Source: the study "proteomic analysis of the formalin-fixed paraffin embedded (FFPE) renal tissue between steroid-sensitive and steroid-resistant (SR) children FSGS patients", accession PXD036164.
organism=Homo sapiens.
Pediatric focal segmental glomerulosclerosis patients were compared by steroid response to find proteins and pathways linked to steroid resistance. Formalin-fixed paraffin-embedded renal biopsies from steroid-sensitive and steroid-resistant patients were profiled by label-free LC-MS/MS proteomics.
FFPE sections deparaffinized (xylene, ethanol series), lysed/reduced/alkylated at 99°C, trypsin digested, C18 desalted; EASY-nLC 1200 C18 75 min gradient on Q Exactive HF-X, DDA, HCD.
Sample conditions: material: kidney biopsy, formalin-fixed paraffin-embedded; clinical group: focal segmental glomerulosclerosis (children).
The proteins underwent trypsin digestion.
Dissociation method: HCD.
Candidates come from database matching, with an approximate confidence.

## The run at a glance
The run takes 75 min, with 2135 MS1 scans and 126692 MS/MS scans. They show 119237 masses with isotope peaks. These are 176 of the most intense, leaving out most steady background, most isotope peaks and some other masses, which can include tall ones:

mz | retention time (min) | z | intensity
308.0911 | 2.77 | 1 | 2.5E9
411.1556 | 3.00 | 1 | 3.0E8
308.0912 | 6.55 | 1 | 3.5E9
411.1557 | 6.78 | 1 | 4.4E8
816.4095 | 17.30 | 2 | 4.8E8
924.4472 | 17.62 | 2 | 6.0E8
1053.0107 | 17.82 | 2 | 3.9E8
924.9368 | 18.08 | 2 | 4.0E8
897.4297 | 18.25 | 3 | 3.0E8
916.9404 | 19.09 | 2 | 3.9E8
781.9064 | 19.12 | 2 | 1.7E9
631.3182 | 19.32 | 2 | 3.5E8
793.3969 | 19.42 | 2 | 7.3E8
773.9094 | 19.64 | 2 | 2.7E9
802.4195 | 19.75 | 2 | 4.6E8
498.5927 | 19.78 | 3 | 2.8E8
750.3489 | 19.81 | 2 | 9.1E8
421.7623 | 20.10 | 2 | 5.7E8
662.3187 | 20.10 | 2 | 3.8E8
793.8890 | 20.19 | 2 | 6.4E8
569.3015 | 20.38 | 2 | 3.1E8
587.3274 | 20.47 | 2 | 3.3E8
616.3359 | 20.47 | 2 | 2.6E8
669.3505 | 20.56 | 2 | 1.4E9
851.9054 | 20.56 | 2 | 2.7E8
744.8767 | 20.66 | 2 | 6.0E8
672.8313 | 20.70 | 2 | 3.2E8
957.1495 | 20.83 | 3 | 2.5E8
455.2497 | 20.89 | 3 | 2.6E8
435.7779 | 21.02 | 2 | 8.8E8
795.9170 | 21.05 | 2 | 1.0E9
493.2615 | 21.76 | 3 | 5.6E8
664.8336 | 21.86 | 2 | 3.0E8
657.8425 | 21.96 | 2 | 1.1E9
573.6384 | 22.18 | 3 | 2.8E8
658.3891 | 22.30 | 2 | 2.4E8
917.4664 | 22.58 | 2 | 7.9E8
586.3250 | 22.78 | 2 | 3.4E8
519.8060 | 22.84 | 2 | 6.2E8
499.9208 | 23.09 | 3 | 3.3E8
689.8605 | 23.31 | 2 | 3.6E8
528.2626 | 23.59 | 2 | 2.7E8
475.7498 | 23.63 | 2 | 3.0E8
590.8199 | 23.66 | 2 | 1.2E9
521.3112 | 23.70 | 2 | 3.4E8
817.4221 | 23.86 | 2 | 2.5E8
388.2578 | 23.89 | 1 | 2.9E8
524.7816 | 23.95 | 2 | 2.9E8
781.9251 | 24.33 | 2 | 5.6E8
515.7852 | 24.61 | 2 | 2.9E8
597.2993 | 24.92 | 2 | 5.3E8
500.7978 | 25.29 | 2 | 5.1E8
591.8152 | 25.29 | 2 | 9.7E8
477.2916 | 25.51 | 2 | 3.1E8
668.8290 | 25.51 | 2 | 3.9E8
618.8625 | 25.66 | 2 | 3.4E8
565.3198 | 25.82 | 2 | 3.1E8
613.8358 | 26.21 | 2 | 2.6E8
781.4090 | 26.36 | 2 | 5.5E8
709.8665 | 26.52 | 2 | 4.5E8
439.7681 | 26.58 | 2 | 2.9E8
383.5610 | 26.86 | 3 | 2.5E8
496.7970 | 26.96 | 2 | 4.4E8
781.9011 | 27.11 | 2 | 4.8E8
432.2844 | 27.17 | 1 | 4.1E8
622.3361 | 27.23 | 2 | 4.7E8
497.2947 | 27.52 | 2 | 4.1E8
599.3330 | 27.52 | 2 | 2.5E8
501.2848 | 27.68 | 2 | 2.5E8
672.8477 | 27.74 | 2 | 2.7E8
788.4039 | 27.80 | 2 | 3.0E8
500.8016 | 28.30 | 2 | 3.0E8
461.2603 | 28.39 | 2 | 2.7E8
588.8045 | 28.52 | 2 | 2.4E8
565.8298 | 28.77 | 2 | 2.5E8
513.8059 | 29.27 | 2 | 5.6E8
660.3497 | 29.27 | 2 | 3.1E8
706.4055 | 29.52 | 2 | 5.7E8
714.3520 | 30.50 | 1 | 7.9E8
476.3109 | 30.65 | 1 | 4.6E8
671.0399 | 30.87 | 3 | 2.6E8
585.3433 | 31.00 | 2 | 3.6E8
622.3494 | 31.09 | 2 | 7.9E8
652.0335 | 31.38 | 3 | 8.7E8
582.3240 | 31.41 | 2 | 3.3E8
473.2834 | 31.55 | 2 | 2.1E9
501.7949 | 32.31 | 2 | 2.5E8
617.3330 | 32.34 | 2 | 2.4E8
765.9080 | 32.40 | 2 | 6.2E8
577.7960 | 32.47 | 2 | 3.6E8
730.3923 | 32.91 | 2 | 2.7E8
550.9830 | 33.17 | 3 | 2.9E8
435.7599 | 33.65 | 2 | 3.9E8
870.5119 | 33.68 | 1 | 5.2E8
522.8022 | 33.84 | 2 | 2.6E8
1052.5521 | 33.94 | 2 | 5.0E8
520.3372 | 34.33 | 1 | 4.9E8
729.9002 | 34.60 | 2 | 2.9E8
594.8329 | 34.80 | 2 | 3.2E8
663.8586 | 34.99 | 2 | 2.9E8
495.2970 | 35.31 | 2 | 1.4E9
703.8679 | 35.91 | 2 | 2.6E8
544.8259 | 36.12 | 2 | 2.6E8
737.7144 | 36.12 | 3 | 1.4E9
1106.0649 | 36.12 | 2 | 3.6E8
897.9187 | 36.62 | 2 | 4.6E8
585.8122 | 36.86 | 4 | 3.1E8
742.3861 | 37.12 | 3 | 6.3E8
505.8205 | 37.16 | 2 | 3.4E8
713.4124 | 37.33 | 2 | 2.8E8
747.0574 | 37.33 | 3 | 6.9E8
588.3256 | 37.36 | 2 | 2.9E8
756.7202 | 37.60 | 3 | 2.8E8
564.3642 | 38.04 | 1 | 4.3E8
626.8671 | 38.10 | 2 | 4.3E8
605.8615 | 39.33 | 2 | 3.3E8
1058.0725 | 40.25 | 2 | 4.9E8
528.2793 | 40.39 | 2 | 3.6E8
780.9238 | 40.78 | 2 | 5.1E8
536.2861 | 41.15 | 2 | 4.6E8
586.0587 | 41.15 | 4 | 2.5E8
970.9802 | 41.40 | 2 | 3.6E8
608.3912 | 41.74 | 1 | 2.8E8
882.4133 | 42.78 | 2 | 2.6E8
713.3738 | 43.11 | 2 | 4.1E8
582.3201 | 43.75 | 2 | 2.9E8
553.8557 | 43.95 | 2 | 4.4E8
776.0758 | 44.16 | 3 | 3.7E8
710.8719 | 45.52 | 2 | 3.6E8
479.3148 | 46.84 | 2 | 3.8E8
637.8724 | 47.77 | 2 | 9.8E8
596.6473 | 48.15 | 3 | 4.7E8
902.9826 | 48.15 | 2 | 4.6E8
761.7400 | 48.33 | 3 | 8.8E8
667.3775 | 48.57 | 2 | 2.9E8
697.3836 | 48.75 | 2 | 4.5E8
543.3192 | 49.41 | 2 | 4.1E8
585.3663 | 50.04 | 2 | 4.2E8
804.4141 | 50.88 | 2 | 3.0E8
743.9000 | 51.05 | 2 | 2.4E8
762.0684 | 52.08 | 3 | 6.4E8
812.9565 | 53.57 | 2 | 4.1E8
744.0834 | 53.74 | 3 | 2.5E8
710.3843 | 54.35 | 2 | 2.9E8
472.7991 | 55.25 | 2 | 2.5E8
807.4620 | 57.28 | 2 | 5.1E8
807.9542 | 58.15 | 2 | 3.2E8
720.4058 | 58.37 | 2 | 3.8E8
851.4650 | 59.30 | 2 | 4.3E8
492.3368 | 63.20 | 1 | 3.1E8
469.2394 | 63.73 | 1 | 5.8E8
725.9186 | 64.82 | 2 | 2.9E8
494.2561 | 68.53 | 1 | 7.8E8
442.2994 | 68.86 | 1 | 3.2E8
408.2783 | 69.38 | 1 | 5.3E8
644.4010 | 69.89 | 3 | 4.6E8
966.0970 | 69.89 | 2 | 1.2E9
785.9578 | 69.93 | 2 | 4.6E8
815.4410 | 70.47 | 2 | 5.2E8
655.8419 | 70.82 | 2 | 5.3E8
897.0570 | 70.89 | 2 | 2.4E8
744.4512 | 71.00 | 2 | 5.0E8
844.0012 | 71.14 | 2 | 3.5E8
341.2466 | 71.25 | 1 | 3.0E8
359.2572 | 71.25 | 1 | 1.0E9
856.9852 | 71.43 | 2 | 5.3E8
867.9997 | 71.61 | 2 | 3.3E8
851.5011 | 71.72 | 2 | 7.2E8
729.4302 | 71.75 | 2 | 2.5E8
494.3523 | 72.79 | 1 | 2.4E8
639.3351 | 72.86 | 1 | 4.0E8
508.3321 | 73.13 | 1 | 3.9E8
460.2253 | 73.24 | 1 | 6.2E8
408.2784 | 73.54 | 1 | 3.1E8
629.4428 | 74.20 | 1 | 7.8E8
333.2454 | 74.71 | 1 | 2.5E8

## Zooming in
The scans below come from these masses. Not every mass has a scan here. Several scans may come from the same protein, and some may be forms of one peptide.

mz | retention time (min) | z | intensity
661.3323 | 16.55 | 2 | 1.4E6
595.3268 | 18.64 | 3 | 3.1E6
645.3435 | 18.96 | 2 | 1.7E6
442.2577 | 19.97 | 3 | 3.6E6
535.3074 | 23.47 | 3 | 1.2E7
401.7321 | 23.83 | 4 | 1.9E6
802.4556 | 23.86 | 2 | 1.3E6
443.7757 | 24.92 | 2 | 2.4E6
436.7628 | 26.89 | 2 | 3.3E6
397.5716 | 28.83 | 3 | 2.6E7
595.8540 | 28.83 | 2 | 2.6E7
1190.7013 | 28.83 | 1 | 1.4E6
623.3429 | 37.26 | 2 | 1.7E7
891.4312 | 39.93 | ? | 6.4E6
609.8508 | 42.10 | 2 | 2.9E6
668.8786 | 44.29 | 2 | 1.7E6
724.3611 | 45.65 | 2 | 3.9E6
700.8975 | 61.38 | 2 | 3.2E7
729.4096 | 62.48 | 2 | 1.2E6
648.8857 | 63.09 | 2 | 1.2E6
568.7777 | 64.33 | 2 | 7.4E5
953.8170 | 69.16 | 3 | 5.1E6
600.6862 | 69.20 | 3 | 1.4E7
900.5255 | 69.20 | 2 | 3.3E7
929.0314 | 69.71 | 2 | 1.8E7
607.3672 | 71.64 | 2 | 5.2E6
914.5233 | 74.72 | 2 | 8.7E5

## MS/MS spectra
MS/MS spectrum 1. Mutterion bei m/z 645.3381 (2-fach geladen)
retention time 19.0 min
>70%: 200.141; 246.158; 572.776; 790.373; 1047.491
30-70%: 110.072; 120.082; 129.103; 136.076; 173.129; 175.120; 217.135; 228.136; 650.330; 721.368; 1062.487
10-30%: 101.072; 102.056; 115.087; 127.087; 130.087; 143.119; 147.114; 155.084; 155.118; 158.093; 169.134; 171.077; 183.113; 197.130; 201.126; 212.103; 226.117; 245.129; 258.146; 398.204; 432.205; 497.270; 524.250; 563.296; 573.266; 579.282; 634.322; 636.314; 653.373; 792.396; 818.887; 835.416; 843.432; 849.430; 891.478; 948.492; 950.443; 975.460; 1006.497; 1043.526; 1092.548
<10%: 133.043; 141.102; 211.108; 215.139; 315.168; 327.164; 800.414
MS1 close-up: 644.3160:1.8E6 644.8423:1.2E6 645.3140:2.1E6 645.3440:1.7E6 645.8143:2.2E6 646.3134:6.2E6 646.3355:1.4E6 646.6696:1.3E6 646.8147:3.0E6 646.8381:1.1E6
Best hit: ISQPARGFC(cam)PR via the M+1 peak
Conf.: 45%
Not ruled out: KEGGGERLSEAR via the M+1 peak, 10%
Different peptides fit this precursor.
From: Kinesin-like protein KIF13A (KIF13A, Q9H1H9), if the peptide is right
Ions assigned (first sequence): [(175.12, "y1"), (120.08, "F immonium"), (173.13, "a2"), (101.07, "Q immonium"), (432.21, "y3"), (201.13, "b2"), (792.40, "y6"), (636.31, "parent-NH3²⁺"), (183.11, "b2-H2O"), (653.37, "b6"), (158.09, "y1-NH3"), (579.28, "y4"), (497.27, "b5"), (133.04, "C(cam) immonium")]

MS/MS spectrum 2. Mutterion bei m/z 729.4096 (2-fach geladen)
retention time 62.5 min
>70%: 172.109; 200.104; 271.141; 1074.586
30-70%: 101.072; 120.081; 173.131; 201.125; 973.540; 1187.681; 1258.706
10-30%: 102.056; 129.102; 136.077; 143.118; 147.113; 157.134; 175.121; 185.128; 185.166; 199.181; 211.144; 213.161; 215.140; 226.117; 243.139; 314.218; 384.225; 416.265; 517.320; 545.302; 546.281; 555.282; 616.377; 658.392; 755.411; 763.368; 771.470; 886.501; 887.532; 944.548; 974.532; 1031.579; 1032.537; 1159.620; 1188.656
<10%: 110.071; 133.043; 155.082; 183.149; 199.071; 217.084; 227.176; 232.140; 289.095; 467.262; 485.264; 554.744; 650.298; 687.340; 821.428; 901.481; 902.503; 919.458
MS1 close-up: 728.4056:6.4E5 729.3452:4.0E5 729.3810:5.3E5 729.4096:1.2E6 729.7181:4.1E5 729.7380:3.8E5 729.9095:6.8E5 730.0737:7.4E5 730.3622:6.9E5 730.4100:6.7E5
Best hit: (cam)-AAAITSDILEALGR
Conf.: 70%
Not ruled out: n/a
From: Periostin (POSTN, Q15063), if the peptide is right
Ions assigned: [(271.14, "b3"), (200.10, "b2"), (1074.59, "y10"), (172.11, "a2"), (1258.71, "y12"), (101.07, "a1"), (973.54, "y9"), (1187.68, "y11"), (175.12, "y1"), (771.47, "y7"), (886.50, "y8"), (658.39, "y6"), (416.27, "y4"), (384.23, "b4"), (185.13, "internal AI"), (215.14, "internal IT"), (102.06, "E immonium"), (199.18, "internal IL-CO"), (545.30, "y5"), (157.13, "internal AI-CO"), (232.14, "y2"), (687.34, "b7"), (485.26, "b5"), (227.18, "internal IL"), (467.26, "b5-H2O")]

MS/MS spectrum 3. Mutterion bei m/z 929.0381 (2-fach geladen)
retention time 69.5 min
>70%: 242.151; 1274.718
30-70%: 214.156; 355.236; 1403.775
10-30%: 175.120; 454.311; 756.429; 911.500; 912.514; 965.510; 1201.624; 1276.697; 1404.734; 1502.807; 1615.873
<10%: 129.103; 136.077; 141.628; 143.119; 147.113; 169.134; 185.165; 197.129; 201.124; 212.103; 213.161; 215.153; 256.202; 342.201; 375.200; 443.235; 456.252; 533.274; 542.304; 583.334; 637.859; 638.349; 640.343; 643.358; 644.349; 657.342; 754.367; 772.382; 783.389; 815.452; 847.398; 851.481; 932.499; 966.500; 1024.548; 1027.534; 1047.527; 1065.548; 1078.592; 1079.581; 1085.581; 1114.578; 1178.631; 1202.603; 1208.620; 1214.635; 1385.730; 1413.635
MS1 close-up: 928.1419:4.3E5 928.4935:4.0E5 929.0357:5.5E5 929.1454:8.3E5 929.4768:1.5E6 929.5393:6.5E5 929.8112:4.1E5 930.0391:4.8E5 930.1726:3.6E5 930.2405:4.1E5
Best hit: (cam)-ALLVEPVINSYLLAER
Conf.: 70%
Not ruled out: n/a
From: Protein-glutamine gamma-glutamyltransferase 2 (TGM2, P21980), if the peptide is right
Ions assigned: [(1274.72, "y11"), (242.15, "b2"), (355.24, "b3"), (214.16, "a2"), (1403.78, "y12"), (454.31, "b4"), (965.51, "y8"), (175.12, "y1"), (136.08, "Y immonium"), (213.16, "internal LV"), (1078.59, "y9"), (185.17, "internal LV-CO"), (197.13, "internal PV"), (169.13, "internal PV-CO"), (342.20, "internal LVE"), (1385.73, "y12-H2O"), (375.20, "y3"), (637.86, "y11²⁺")]

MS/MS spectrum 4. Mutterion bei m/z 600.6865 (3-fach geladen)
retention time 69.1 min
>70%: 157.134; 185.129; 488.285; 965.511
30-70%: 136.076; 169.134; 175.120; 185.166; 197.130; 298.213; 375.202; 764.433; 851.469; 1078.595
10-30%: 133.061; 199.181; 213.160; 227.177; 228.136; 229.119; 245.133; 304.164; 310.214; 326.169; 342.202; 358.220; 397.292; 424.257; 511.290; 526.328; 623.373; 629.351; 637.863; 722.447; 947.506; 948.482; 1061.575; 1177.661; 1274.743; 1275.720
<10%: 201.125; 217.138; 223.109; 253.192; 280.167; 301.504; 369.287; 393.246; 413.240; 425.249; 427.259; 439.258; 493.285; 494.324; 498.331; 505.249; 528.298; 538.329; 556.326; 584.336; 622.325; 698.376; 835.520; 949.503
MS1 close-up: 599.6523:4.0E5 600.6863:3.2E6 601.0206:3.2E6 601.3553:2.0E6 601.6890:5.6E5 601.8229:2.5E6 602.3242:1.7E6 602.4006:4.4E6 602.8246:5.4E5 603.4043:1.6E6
Best hit: ALLVEPVINSYLLAER
Conf.: 99%
Not ruled out: n/a
From: Protein-glutamine gamma-glutamyltransferase 2 (TGM2, P21980)
Ions assigned: [(488.29, "y4"), (965.51, "y8"), (185.13, "b2"), (157.13, "a2"), (851.47, "y7"), (136.08, "Y immonium"), (375.20, "y3"), (298.21, "b3"), (764.43, "y6"), (1078.60, "y9"), (197.13, "internal PV"), (169.13, "internal PV-CO"), (175.12, "y1"), (185.17, "internal LV-CO"), (213.16, "internal LV"), (526.33, "b5"), (722.45, "b7"), (948.48, "y8-NH3"), (227.18, "internal LL"), (1061.58, "y9-NH3"), (310.21, "internal PVI"), (637.86, "y11²⁺"), (947.51, "y8-H2O"), (629.35, "y11-NH3²⁺"), (342.20, "internal LVE"), (623.37, "b6"), (304.16, "y2"), (511.29, "internal PVINS"), (199.18, "internal LL-CO"), (229.12, "internal VE"), (228.14, "internal IN"), (1177.66, "y10"), (424.26, "internal PVIN"), (427.26, "internal LLAE"), (201.13, "internal VE-CO"), (498.33, "a5"), (439.26, "internal LVEP"), (584.34, "y5-NH3")]

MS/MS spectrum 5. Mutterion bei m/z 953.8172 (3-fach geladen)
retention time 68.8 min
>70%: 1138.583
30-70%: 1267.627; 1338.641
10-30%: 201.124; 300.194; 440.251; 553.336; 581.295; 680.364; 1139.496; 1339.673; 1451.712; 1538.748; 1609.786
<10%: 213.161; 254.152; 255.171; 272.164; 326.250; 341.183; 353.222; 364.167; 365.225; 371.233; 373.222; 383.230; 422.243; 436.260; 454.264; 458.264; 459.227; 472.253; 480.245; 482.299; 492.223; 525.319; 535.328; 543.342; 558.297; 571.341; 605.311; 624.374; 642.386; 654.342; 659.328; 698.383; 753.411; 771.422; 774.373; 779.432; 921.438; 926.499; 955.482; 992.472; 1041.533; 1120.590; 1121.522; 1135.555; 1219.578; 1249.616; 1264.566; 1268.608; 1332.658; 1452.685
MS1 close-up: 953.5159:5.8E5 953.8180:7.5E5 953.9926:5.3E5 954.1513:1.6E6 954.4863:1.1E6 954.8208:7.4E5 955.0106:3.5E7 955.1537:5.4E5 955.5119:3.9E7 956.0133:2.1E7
Best hit: VILITPTPLC(cam)ETAWEEQC(cam)IIQGC(cam)K
Conf.: 90%
Not ruled out: n/a
From: Isoamyl acetate-hydrolyzing esterase 1 homolog (IAH1, Q2TAA2)
Ions assigned: [(213.16, "b2"), (326.25, "b3"), (364.17, "y3"), (605.31, "y5"), (492.22, "y4"), (1264.57, "y10")]

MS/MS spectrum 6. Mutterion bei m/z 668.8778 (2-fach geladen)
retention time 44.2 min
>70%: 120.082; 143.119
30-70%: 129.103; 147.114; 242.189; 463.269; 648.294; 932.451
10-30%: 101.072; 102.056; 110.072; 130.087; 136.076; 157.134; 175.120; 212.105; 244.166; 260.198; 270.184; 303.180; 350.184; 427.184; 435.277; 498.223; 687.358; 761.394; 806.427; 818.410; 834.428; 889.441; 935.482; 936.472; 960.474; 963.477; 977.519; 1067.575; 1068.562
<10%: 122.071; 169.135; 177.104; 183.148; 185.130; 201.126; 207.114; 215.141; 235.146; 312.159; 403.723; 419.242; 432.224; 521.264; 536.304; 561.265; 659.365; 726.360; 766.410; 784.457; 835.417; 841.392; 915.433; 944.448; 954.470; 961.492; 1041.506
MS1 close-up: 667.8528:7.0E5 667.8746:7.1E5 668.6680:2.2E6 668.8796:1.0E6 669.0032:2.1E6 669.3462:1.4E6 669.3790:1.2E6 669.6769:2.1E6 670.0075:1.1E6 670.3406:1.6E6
Best hit: (cam)-IVLLDSSLEYK
Conf.: 65%
Not ruled out: n/a
From: T-complex protein 1 subunit gamma (CCT3, P49368), if the peptide is right
Ions assigned: [(143.12, "a1"), (242.19, "a2"), (147.11, "y1"), (129.10, "y1-H2O"), (136.08, "Y immonium"), (102.06, "E immonium"), (1067.58, "y9"), (270.18, "b2"), (130.09, "y1-NH3"), (936.47, "y8-H2O"), (954.47, "y8"), (726.36, "y6"), (841.39, "y7")]

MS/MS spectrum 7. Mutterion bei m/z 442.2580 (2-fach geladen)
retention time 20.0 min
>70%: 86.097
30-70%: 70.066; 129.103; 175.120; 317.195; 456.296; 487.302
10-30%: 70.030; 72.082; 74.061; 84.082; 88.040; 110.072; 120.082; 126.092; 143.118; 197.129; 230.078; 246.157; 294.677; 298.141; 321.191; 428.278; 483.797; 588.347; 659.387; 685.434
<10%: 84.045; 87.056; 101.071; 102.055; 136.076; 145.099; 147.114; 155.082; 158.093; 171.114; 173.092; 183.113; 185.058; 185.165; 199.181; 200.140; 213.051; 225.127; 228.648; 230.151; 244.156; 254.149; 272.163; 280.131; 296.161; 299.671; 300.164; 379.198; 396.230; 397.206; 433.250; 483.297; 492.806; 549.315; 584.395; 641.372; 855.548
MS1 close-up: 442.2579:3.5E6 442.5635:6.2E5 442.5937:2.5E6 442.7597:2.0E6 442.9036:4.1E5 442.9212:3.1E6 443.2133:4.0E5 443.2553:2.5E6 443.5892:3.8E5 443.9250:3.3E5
Best hit: not identified

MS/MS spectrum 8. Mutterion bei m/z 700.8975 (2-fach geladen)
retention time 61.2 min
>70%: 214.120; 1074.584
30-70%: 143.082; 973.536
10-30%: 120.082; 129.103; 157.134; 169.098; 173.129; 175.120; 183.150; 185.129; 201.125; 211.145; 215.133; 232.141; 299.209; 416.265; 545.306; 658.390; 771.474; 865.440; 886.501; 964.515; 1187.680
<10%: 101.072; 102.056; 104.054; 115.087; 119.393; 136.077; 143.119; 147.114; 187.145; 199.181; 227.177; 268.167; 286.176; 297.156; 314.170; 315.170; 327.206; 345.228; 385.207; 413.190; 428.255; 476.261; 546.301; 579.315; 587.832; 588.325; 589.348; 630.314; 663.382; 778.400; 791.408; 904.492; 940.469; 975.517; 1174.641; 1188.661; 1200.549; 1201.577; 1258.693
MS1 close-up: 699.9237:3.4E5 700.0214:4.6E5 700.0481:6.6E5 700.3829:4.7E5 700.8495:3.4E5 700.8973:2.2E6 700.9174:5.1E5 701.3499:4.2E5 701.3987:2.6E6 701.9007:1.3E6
Best hit: AAAITSDILEALGR
Conf.: 99%
Not ruled out: n/a
From: Periostin (POSTN, Q15063)
Ions assigned: [(1074.58, "y10"), (214.12, "b3"), (973.54, "y9"), (143.08, "b2"), (658.39, "y6"), (771.47, "y7"), (157.13, "internal AI-CO"), (299.21, "a4"), (886.50, "y8"), (545.31, "y5"), (416.27, "y4"), (232.14, "y2"), (185.13, "internal AI"), (175.12, "y1"), (1187.68, "y11"), (115.09, "a2"), (199.18, "internal IL-CO"), (327.21, "b4"), (428.26, "b5"), (345.23, "y3"), (286.18, "internal AIT"), (268.17, "internal AIT-H2O"), (1258.69, "y12"), (314.17, "internal LEA"), (227.18, "internal IL"), (102.06, "E immonium"), (630.31, "b7")]

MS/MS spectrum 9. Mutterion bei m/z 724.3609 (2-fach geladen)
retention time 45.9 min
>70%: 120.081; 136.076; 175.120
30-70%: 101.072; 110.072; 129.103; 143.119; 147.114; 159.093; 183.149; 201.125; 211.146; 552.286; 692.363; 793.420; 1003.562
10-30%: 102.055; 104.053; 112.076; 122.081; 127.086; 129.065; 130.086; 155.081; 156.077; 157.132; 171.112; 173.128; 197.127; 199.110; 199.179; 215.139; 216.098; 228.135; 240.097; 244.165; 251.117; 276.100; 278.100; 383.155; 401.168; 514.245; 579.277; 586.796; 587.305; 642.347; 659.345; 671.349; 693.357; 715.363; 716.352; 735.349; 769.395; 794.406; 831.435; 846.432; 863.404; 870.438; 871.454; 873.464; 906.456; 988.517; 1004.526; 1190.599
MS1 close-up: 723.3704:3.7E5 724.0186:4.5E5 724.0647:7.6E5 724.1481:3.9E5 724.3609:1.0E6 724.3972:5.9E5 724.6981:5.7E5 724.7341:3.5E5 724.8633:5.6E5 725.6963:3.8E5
Best hit: none found

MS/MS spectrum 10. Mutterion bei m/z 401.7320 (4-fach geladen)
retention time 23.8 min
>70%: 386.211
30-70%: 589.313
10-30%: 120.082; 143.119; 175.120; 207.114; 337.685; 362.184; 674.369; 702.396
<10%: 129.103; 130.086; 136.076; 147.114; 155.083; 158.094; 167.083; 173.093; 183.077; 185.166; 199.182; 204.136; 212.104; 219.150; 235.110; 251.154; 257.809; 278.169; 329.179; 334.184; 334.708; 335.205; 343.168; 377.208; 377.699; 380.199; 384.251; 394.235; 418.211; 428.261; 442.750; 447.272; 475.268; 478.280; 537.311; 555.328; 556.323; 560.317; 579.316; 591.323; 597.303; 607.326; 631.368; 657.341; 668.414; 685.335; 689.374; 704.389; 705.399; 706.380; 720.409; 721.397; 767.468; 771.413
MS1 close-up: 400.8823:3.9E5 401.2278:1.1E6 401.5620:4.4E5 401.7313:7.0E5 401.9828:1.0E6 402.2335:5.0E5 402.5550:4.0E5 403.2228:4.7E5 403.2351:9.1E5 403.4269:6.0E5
Best hit: ELHINLIPNK(me)QDR
Conf.: 85%
Not ruled out: n/a
From: Heat shock protein HSP 90-alpha (HSP90AA1, P07900)
Ions assigned: [(386.21, "y6²⁺"), (589.31, "b5-H2O"), (175.12, "y1"), (702.40, "b6-H2O"), (674.37, "y5"), (362.18, "b3-H2O"), (337.69, "y5²⁺"), (607.33, "b5"), (475.27, "b4-H2O"), (377.70, "y6-NH3²⁺"), (560.32, "y4"), (597.30, "internal PNK(me)QD"), (720.41, "b6"), (251.15, "internal LH"), (380.20, "b3"), (418.21, "y3"), (377.21, "y6-H2O²⁺"), (657.34, "y5-NH3"), (771.41, "y6"), (556.32, "y9²⁺"), (478.28, "internal LHIN"), (212.10, "internal PN"), (257.81, "y6³⁺"), (442.75, "y7²⁺"), (158.09, "y1-NH3"), (706.38, "b12-H2O²⁺")]

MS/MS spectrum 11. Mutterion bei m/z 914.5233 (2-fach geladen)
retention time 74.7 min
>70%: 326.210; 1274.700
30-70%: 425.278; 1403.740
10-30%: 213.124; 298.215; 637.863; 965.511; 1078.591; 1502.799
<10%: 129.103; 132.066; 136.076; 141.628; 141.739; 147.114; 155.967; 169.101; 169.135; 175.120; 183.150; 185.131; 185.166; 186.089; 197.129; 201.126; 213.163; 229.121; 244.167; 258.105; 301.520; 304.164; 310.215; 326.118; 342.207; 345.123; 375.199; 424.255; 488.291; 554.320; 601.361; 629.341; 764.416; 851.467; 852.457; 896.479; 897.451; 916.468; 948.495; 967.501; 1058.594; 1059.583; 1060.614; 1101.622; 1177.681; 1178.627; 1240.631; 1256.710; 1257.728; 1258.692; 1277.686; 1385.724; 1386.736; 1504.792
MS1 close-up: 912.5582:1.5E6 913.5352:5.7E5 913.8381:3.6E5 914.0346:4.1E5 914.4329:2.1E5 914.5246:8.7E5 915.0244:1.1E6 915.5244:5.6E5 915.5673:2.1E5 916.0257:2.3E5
Against scan 4, this peptide measures about 27.99 Da heavier. The peaks in common include that scan's y1, y2, y3, y4, y7, y8, y9 and y11²⁺. Shifted by that mass: that scan's b2 to 213.12, b3 to 326.21, b5 to 554.32.
Best hit: (fo)-ALLVEPVINSYLLAER
Conf.: 90%
Not ruled out: n/a
From: Protein-glutamine gamma-glutamyltransferase 2 (TGM2, P21980)
Ions assigned: [(1274.70, "y11"), (326.21, "b3"), (1403.74, "y12"), (425.28, "b4"), (298.22, "a3"), (965.51, "y8"), (1078.59, "y9"), (1502.80, "y13"), (213.12, "b2"), (637.86, "y11²⁺"), (197.13, "internal PV"), (169.14, "internal PV-CO"), (175.12, "y1"), (375.20, "y3"), (851.47, "y7"), (488.29, "y4"), (554.32, "b5"), (229.12, "internal VE"), (1386.74, "y12-NH3"), (629.34, "y11-NH3²⁺"), (601.36, "y5"), (1385.72, "y12-H2O"), (136.08, "Y immonium"), (424.26, "internal PVIN"), (310.22, "internal PVI"), (304.16, "y2"), (1256.71, "y11-H2O"), (185.13, "a2"), (948.50, "y8-NH3"), (201.13, "internal VE-CO")]

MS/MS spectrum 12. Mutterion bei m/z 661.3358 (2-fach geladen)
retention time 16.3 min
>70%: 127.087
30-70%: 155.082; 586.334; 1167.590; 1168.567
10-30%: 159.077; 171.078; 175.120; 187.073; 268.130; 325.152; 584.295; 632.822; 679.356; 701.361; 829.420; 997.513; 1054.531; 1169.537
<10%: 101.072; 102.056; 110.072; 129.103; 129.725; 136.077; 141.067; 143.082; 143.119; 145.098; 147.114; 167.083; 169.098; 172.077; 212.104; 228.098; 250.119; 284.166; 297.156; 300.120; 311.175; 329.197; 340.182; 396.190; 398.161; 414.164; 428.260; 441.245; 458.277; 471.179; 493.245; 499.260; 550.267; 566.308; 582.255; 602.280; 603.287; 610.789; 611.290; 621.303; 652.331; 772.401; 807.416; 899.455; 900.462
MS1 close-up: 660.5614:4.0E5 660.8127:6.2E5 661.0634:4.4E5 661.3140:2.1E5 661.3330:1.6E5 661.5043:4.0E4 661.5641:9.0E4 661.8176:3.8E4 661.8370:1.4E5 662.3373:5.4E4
Best hit: unassigned

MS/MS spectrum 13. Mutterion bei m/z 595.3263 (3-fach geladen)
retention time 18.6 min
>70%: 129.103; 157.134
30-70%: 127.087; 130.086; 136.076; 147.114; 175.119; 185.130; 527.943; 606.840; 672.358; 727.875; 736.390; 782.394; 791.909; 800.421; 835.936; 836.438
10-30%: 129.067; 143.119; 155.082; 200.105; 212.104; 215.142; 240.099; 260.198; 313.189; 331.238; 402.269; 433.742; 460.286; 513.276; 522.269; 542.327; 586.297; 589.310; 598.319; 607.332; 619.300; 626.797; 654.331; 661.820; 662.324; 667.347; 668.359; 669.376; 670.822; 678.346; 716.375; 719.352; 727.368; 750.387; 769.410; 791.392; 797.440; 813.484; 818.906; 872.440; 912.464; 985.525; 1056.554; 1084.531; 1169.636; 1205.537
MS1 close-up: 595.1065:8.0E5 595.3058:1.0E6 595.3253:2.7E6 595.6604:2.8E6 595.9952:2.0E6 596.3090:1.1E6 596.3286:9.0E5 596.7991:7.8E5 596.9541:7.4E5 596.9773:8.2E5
Best hit: LAQQMENRPSVQAALK
Conf.: 99%
Not ruled out: n/a
From: Chromatin target of PRMT1 protein (CHTOP, Q9Y3Y2)
Ions assigned: [(129.10, "y1-H2O"), (157.13, "a2"), (147.11, "y1"), (672.36, "y12²⁺"), (736.39, "y13²⁺"), (836.44, "y15²⁺ isotope"), (791.91, "y14-NH3²⁺"), (835.94, "y15²⁺"), (800.42, "y14²⁺"), (185.13, "b2"), (130.09, "y1-NH3"), (727.88, "y13-NH3²⁺"), (606.84, "y11²⁺"), (260.20, "y2"), (542.33, "y10²⁺"), (598.32, "y11-NH3²⁺"), (727.37, "b13²⁺"), (589.31, "parent-H2O³⁺"), (200.11, "internal AQ"), (813.48, "y8"), (619.30, "b11-NH3²⁺"), (313.19, "b3"), (331.24, "y3"), (402.27, "y4")]

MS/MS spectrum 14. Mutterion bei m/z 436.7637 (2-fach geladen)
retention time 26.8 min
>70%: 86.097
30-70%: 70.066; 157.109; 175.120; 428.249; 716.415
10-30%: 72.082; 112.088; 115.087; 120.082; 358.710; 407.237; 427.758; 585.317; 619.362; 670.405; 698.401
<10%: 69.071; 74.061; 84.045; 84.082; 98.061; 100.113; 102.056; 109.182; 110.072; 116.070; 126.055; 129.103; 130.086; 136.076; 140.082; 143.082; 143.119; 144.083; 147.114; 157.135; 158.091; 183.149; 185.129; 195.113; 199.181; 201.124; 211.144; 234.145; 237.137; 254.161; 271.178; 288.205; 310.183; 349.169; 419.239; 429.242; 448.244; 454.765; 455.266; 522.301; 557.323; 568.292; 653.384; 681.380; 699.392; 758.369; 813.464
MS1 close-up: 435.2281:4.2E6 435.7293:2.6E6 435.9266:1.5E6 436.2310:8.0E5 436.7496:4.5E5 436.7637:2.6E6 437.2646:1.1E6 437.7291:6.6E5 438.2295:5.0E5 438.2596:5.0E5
Best hit: RPPTVFR
Conf.: 98%
Not ruled out: n/a
From: Methyl-CpG-binding domain protein 6 (MBD6, Q96DN6)
Ions assigned: [(70.07, "P immonium"), (175.12, "y1"), (428.25, "parent-NH3²⁺"), (157.11, "y1-H2O"), (716.42, "y6"), (358.71, "y6²⁺"), (112.09, "R-NH3 immonium"), (120.08, "F immonium"), (72.08, "V immonium"), (619.36, "y5"), (427.76, "parent-H2O²⁺"), (698.40, "b6"), (670.41, "a6"), (158.09, "y1-NH3"), (201.12, "internal TV"), (699.39, "y6-NH3"), (310.18, "y5²⁺"), (237.14, "b2-NH3"), (74.06, "T immonium"), (522.30, "y4"), (681.38, "b6-NH3"), (254.16, "b2"), (195.11, "internal PP")]

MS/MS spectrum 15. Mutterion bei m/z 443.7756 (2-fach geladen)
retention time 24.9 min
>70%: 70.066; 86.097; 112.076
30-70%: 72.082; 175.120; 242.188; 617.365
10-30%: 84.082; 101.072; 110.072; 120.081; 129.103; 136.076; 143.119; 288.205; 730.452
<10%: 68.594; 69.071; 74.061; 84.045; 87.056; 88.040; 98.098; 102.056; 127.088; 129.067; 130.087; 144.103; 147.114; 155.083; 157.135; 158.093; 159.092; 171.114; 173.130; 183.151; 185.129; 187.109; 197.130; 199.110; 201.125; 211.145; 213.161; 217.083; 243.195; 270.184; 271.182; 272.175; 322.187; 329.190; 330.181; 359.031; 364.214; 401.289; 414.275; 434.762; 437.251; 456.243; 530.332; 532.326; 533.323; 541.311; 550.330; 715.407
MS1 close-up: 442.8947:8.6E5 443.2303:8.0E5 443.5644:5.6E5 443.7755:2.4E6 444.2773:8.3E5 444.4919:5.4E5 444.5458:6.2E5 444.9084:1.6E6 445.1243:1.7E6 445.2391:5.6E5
Best hit: K(fo)LSELLR
Conf.: 85%
Not ruled out: n/a
From: Heat shock protein HSP 90-alpha (HSP90AA1, P07900)
Ions assigned: [(86.10, "L/I immonium"), (242.19, "a2"), (617.37, "y5"), (175.12, "y1"), (129.10, "a1"), (730.45, "y6"), (288.21, "y2"), (401.29, "y3"), (84.05, "E-H2O immonium"), (270.18, "b2"), (102.06, "E immonium"), (530.33, "y4"), (158.09, "y1-NH3")]

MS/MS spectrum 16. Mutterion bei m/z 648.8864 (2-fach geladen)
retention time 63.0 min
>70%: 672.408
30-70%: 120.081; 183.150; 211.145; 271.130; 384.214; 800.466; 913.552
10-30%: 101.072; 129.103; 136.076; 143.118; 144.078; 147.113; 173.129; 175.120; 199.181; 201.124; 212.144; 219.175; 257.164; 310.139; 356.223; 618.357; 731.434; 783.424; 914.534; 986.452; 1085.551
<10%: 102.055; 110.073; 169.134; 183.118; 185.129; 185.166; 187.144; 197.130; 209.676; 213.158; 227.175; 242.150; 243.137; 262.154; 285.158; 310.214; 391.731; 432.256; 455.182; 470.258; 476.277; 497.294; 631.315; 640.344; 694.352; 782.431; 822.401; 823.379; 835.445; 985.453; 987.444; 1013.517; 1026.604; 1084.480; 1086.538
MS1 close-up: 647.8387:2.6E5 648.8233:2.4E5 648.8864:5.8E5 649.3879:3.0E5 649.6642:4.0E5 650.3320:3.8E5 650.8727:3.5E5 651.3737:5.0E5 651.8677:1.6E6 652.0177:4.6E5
Best hit: (fo)-ELLLQPVTISR
Conf.: 90%
Not ruled out: n/a
From: Actin-related protein 2/3 complex subunit 4 (ARPC4, P59998)
Ions assigned: [(672.41, "y6"), (271.13, "b2"), (384.21, "b3"), (800.47, "y7"), (913.55, "y8"), (175.12, "y1"), (356.22, "a3"), (201.12, "internal VT"), (101.07, "Q immonium"), (173.13, "internal VT-CO"), (199.18, "internal LL-CO"), (102.06, "E immonium"), (243.14, "a2"), (497.29, "b4"), (169.13, "internal PV-CO"), (227.18, "internal LL"), (242.15, "internal LQ"), (262.15, "y2"), (197.13, "internal PV"), (391.73, "y7-H2O²⁺")]

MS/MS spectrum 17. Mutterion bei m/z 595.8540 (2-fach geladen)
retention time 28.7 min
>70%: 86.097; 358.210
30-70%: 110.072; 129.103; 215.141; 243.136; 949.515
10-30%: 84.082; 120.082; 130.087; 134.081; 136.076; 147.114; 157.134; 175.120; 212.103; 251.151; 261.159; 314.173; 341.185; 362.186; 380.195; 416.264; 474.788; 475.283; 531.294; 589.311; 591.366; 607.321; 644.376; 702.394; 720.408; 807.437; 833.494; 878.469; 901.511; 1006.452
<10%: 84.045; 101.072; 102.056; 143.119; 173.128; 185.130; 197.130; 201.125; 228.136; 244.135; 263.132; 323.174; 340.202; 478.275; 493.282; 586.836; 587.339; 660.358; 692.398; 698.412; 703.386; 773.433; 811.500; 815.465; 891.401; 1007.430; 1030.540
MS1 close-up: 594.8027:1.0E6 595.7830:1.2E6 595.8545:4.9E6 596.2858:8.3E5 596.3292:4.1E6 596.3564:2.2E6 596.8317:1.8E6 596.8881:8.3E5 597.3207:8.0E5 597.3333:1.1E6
Against scan 10, the neutral mass is about 413.21 Da lighter. The peaks in common include that scan's b3, b5 and b6. Moved by the same mass: scan 10's y4 to 147.11 (y1 here), y5 to 261.16 (y2 here), y6 to 358.21 (y3 here).
Best hit: ELHINLIPNK
Conf.: 99%
Not ruled out: n/a
From: Heat shock protein HSP 90-alpha (HSP90AA1, P07900) (or a close relative)
Ions assigned: [(86.10, "L/I immonium"), (358.21, "y3"), (215.14, "a2"), (243.14, "b2"), (110.07, "H immonium"), (129.10, "y1-H2O"), (380.20, "b3"), (720.41, "b6"), (212.10, "internal PN"), (147.11, "y1"), (474.79, "y8²⁺"), (341.19, "y3-NH3"), (702.39, "b6-H2O"), (84.08, "K-NH3 immonium"), (261.16, "y2"), (362.19, "b3-H2O"), (607.32, "b5"), (130.09, "y1-NH3"), (589.31, "b5-H2O"), (251.15, "internal LH"), (833.49, "b7"), (84.05, "E-H2O immonium"), (102.06, "a1"), (587.34, "parent-NH3²⁺"), (493.28, "b4"), (340.20, "y3-H2O"), (811.50, "y7"), (703.39, "b6-NH3"), (228.14, "internal IN")]
Further peaks fit a co-eluting peptide: LEAAYLDLQR [z=2] - y1 175.12, b3 314.17, y3 416.26, y4 531.29, y5 644.38, y6 807.44, y8 949.52

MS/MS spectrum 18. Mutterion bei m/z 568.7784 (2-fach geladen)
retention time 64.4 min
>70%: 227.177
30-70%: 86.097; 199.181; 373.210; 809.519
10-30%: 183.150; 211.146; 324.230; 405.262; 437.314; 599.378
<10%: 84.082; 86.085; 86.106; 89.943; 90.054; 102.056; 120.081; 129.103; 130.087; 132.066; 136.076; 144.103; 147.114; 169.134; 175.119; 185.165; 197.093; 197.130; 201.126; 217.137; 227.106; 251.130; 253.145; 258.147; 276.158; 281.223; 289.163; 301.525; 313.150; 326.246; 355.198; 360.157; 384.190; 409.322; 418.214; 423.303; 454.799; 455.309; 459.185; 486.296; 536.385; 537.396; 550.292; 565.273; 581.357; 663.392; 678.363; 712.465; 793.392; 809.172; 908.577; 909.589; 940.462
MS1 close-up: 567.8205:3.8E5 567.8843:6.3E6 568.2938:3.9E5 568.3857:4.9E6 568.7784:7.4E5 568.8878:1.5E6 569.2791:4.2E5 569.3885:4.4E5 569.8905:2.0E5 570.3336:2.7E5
Best hit: (fo)-APFDLFENR
Conf.: 40%
Not ruled out: n/a
From: Heat shock protein HSP 90-alpha (HSP90AA1, P07900), if the peptide is right
Ions assigned: [(86.10, "L/I immonium"), (197.09, "b2"), (120.08, "F immonium"), (565.27, "y4"), (793.39, "y6"), (678.36, "y5"), (289.16, "y2"), (175.12, "y1"), (940.46, "y7"), (102.06, "E immonium"), (459.19, "b4")]

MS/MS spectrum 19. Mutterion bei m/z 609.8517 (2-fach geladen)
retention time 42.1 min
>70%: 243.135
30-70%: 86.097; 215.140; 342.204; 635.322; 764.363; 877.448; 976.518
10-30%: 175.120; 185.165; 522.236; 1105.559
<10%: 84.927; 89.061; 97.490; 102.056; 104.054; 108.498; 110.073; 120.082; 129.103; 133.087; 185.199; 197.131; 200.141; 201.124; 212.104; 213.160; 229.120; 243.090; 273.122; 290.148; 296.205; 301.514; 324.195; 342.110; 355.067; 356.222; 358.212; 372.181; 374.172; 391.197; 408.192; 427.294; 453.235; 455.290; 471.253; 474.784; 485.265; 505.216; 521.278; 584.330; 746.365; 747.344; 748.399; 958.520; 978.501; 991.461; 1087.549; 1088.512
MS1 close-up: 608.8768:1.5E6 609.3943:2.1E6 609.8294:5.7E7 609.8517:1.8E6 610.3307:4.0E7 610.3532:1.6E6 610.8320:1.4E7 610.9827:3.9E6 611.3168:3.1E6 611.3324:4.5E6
Best hit: (fo)-ELHINLIPNK
Conf.: 25%
Not ruled out: n/a
From: Heat shock protein HSP 90-alpha (HSP90AA1, P07900) (or a close relative), if the peptide is right
Ions assigned: [(243.14, "a2"), (86.10, "L/I immonium"), (635.32, "b5"), (358.21, "y3"), (102.06, "E immonium"), (110.07, "H immonium"), (408.19, "b3"), (748.40, "b6"), (129.10, "y1-H2O"), (474.78, "y8²⁺"), (521.28, "b4")]

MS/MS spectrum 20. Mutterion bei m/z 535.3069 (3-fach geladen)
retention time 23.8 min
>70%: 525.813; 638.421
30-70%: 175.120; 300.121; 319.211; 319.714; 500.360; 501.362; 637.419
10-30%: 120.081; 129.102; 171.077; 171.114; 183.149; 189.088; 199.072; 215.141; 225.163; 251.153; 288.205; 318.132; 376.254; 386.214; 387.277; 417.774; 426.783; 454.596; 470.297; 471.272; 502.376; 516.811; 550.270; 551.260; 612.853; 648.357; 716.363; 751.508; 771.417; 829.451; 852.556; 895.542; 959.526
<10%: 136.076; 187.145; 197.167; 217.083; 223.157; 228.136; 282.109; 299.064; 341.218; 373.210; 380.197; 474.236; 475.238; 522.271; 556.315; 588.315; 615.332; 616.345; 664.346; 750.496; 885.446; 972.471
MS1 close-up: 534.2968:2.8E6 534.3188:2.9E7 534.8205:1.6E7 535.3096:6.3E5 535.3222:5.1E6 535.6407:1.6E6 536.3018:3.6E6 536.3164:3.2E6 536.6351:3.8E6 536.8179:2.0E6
The same neutral mass and time as scan 10, whose b3, y6, y6²⁺ and y9²⁺ recur. So this is probably the same peptide, though this scan can't settle it alone.
Best hit: no reliable match

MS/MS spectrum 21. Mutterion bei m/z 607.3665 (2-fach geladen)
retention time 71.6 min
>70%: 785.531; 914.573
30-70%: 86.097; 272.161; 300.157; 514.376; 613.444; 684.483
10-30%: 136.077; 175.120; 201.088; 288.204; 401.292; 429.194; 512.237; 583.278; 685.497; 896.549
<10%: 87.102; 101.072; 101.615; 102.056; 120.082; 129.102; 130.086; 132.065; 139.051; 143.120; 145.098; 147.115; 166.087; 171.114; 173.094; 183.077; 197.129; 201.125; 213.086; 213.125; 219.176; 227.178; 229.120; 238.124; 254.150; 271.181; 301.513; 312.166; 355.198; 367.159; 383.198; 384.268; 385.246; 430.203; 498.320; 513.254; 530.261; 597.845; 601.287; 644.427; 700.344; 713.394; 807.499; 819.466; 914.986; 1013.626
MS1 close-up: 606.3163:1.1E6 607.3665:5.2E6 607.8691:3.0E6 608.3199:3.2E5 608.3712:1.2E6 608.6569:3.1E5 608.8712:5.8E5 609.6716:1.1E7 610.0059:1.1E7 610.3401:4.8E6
Best hit: (fo)-TAVETAVLLLR
Conf.: 90%
Not ruled out: n/a
From: T-complex protein 1 subunit gamma (CCT3, P49368)
Ions assigned: [(914.57, "y8"), (785.53, "y7"), (86.10, "L/I immonium"), (300.16, "b3"), (613.44, "y5"), (272.16, "a3"), (684.48, "y6"), (514.38, "y4"), (175.12, "y1"), (401.29, "y3"), (583.28, "b6-H2O"), (896.55, "y8-H2O"), (512.24, "b5-H2O"), (288.20, "y2"), (201.09, "b2"), (429.19, "b4"), (229.12, "internal VE"), (183.08, "b2-H2O"), (173.09, "a2"), (201.13, "internal VE-CO"), (700.34, "b7"), (601.29, "b6"), (143.12, "internal AV-CO"), (171.11, "internal AV"), (498.32, "y9-H2O²⁺"), (87.10, "L/I immonium isotope"), (385.25, "internal TAVL"), (227.18, "internal LL"), (384.27, "y3-NH3"), (271.18, "y2-NH3"), (102.06, "a1")]

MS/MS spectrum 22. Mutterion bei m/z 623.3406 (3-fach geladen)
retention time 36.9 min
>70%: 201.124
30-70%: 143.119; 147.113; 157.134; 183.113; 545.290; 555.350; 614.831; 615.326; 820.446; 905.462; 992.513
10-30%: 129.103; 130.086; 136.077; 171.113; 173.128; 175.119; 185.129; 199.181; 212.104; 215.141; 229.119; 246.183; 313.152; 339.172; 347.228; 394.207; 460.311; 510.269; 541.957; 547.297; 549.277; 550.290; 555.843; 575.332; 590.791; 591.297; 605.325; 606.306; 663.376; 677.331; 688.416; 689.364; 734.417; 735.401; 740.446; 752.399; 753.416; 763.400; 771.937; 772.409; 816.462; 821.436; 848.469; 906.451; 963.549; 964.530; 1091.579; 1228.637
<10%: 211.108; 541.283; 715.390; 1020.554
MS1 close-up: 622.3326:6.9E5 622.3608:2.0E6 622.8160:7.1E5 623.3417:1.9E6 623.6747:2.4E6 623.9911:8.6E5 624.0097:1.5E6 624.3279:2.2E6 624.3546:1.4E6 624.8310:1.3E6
Best hit: EVPNTVHQFQLDITVK
Conf.: 99%
Not ruled out: n/a
From: NADH dehydrogenase [ubiquinone] 1 alpha subcomplex subunit 6 (NDUFA6, P56556)
Ions assigned: [(201.12, "a2"), (905.46, "b8"), (820.45, "y14²⁺"), (614.83, "y10²⁺"), (147.11, "y1"), (129.10, "y1-H2O"), (963.55, "y8"), (591.30, "b10²⁺ isotope"), (549.28, "internal PNTVH"), (590.79, "b10²⁺"), (130.09, "y1-NH3"), (313.15, "internal PNT"), (688.42, "y6"), (229.12, "b2"), (460.31, "y4"), (575.33, "y5"), (547.30, "y14³⁺"), (246.18, "y2"), (347.23, "y3"), (677.33, "internal PNTVHQ"), (763.40, "y13-NH3²⁺"), (211.11, "b2-H2O")]

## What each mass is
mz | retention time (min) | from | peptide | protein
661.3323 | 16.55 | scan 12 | unknown | -
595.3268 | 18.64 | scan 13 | LAQQMENRPSVQAALK | CHTOP
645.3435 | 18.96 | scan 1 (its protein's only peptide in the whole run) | ISQPARGFC(cam)PR via the M+1 peak (only a guess) | KIF13A, if the peptide is right (rests on one peptide)
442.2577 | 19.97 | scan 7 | unknown | -
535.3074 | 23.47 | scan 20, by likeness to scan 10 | ELHINLIPNK(me)QDR | HSP90AA1
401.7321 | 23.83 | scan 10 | ELHINLIPNK(me)QDR | HSP90AA1
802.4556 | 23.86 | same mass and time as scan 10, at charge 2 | ELHINLIPNK(me)QDR | HSP90AA1
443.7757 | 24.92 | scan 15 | K(fo)LSELLR | HSP90AA1
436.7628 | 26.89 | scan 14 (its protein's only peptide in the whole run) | RPPTVFR | MBD6 (rests on one peptide)
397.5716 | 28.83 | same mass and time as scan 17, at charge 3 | ELHINLIPNK | HSP90AA1 (or a close relative)
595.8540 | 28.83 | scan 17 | ELHINLIPNK | HSP90AA1 (or a close relative)
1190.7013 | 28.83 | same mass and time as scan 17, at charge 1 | ELHINLIPNK | HSP90AA1 (or a close relative)
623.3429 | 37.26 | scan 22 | EVPNTVHQFQLDITVK | NDUFA6
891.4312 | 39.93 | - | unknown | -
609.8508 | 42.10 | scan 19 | (fo)-ELHINLIPNK (only a guess) | HSP90AA1 (or a close relative), if the peptide is right
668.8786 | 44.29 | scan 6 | (cam)-IVLLDSSLEYK (uncertain) | CCT3, if the peptide is right
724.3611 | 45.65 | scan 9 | unknown | -
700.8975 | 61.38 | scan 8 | AAAITSDILEALGR | POSTN
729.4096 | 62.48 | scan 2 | (cam)-AAAITSDILEALGR (uncertain) | POSTN, if the peptide is right
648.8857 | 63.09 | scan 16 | (fo)-ELLLQPVTISR | ARPC4
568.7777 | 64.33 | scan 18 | (fo)-APFDLFENR (only a guess) | HSP90AA1, if the peptide is right
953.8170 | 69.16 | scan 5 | VILITPTPLC(cam)ETAWEEQC(cam)IIQGC(cam)K | IAH1
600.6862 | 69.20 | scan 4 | ALLVEPVINSYLLAER | TGM2
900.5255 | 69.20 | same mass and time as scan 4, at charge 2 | ALLVEPVINSYLLAER | TGM2
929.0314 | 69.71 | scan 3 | (cam)-ALLVEPVINSYLLAER (uncertain) | TGM2, if the peptide is right
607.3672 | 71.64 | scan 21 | (fo)-TAVETAVLLLR | CCT3
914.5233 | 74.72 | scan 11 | (fo)-ALLVEPVINSYLLAER | TGM2

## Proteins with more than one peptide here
- Scans 10, 15 and 17: 3 peptides of Heat shock protein HSP 90-alpha (HSP90AA1, P07900). These scans cover residues 75-87 and 458-464 of its 732 residues. 1 of the peptides could also come from a close relative. Scans 18 and 19 may belong here too.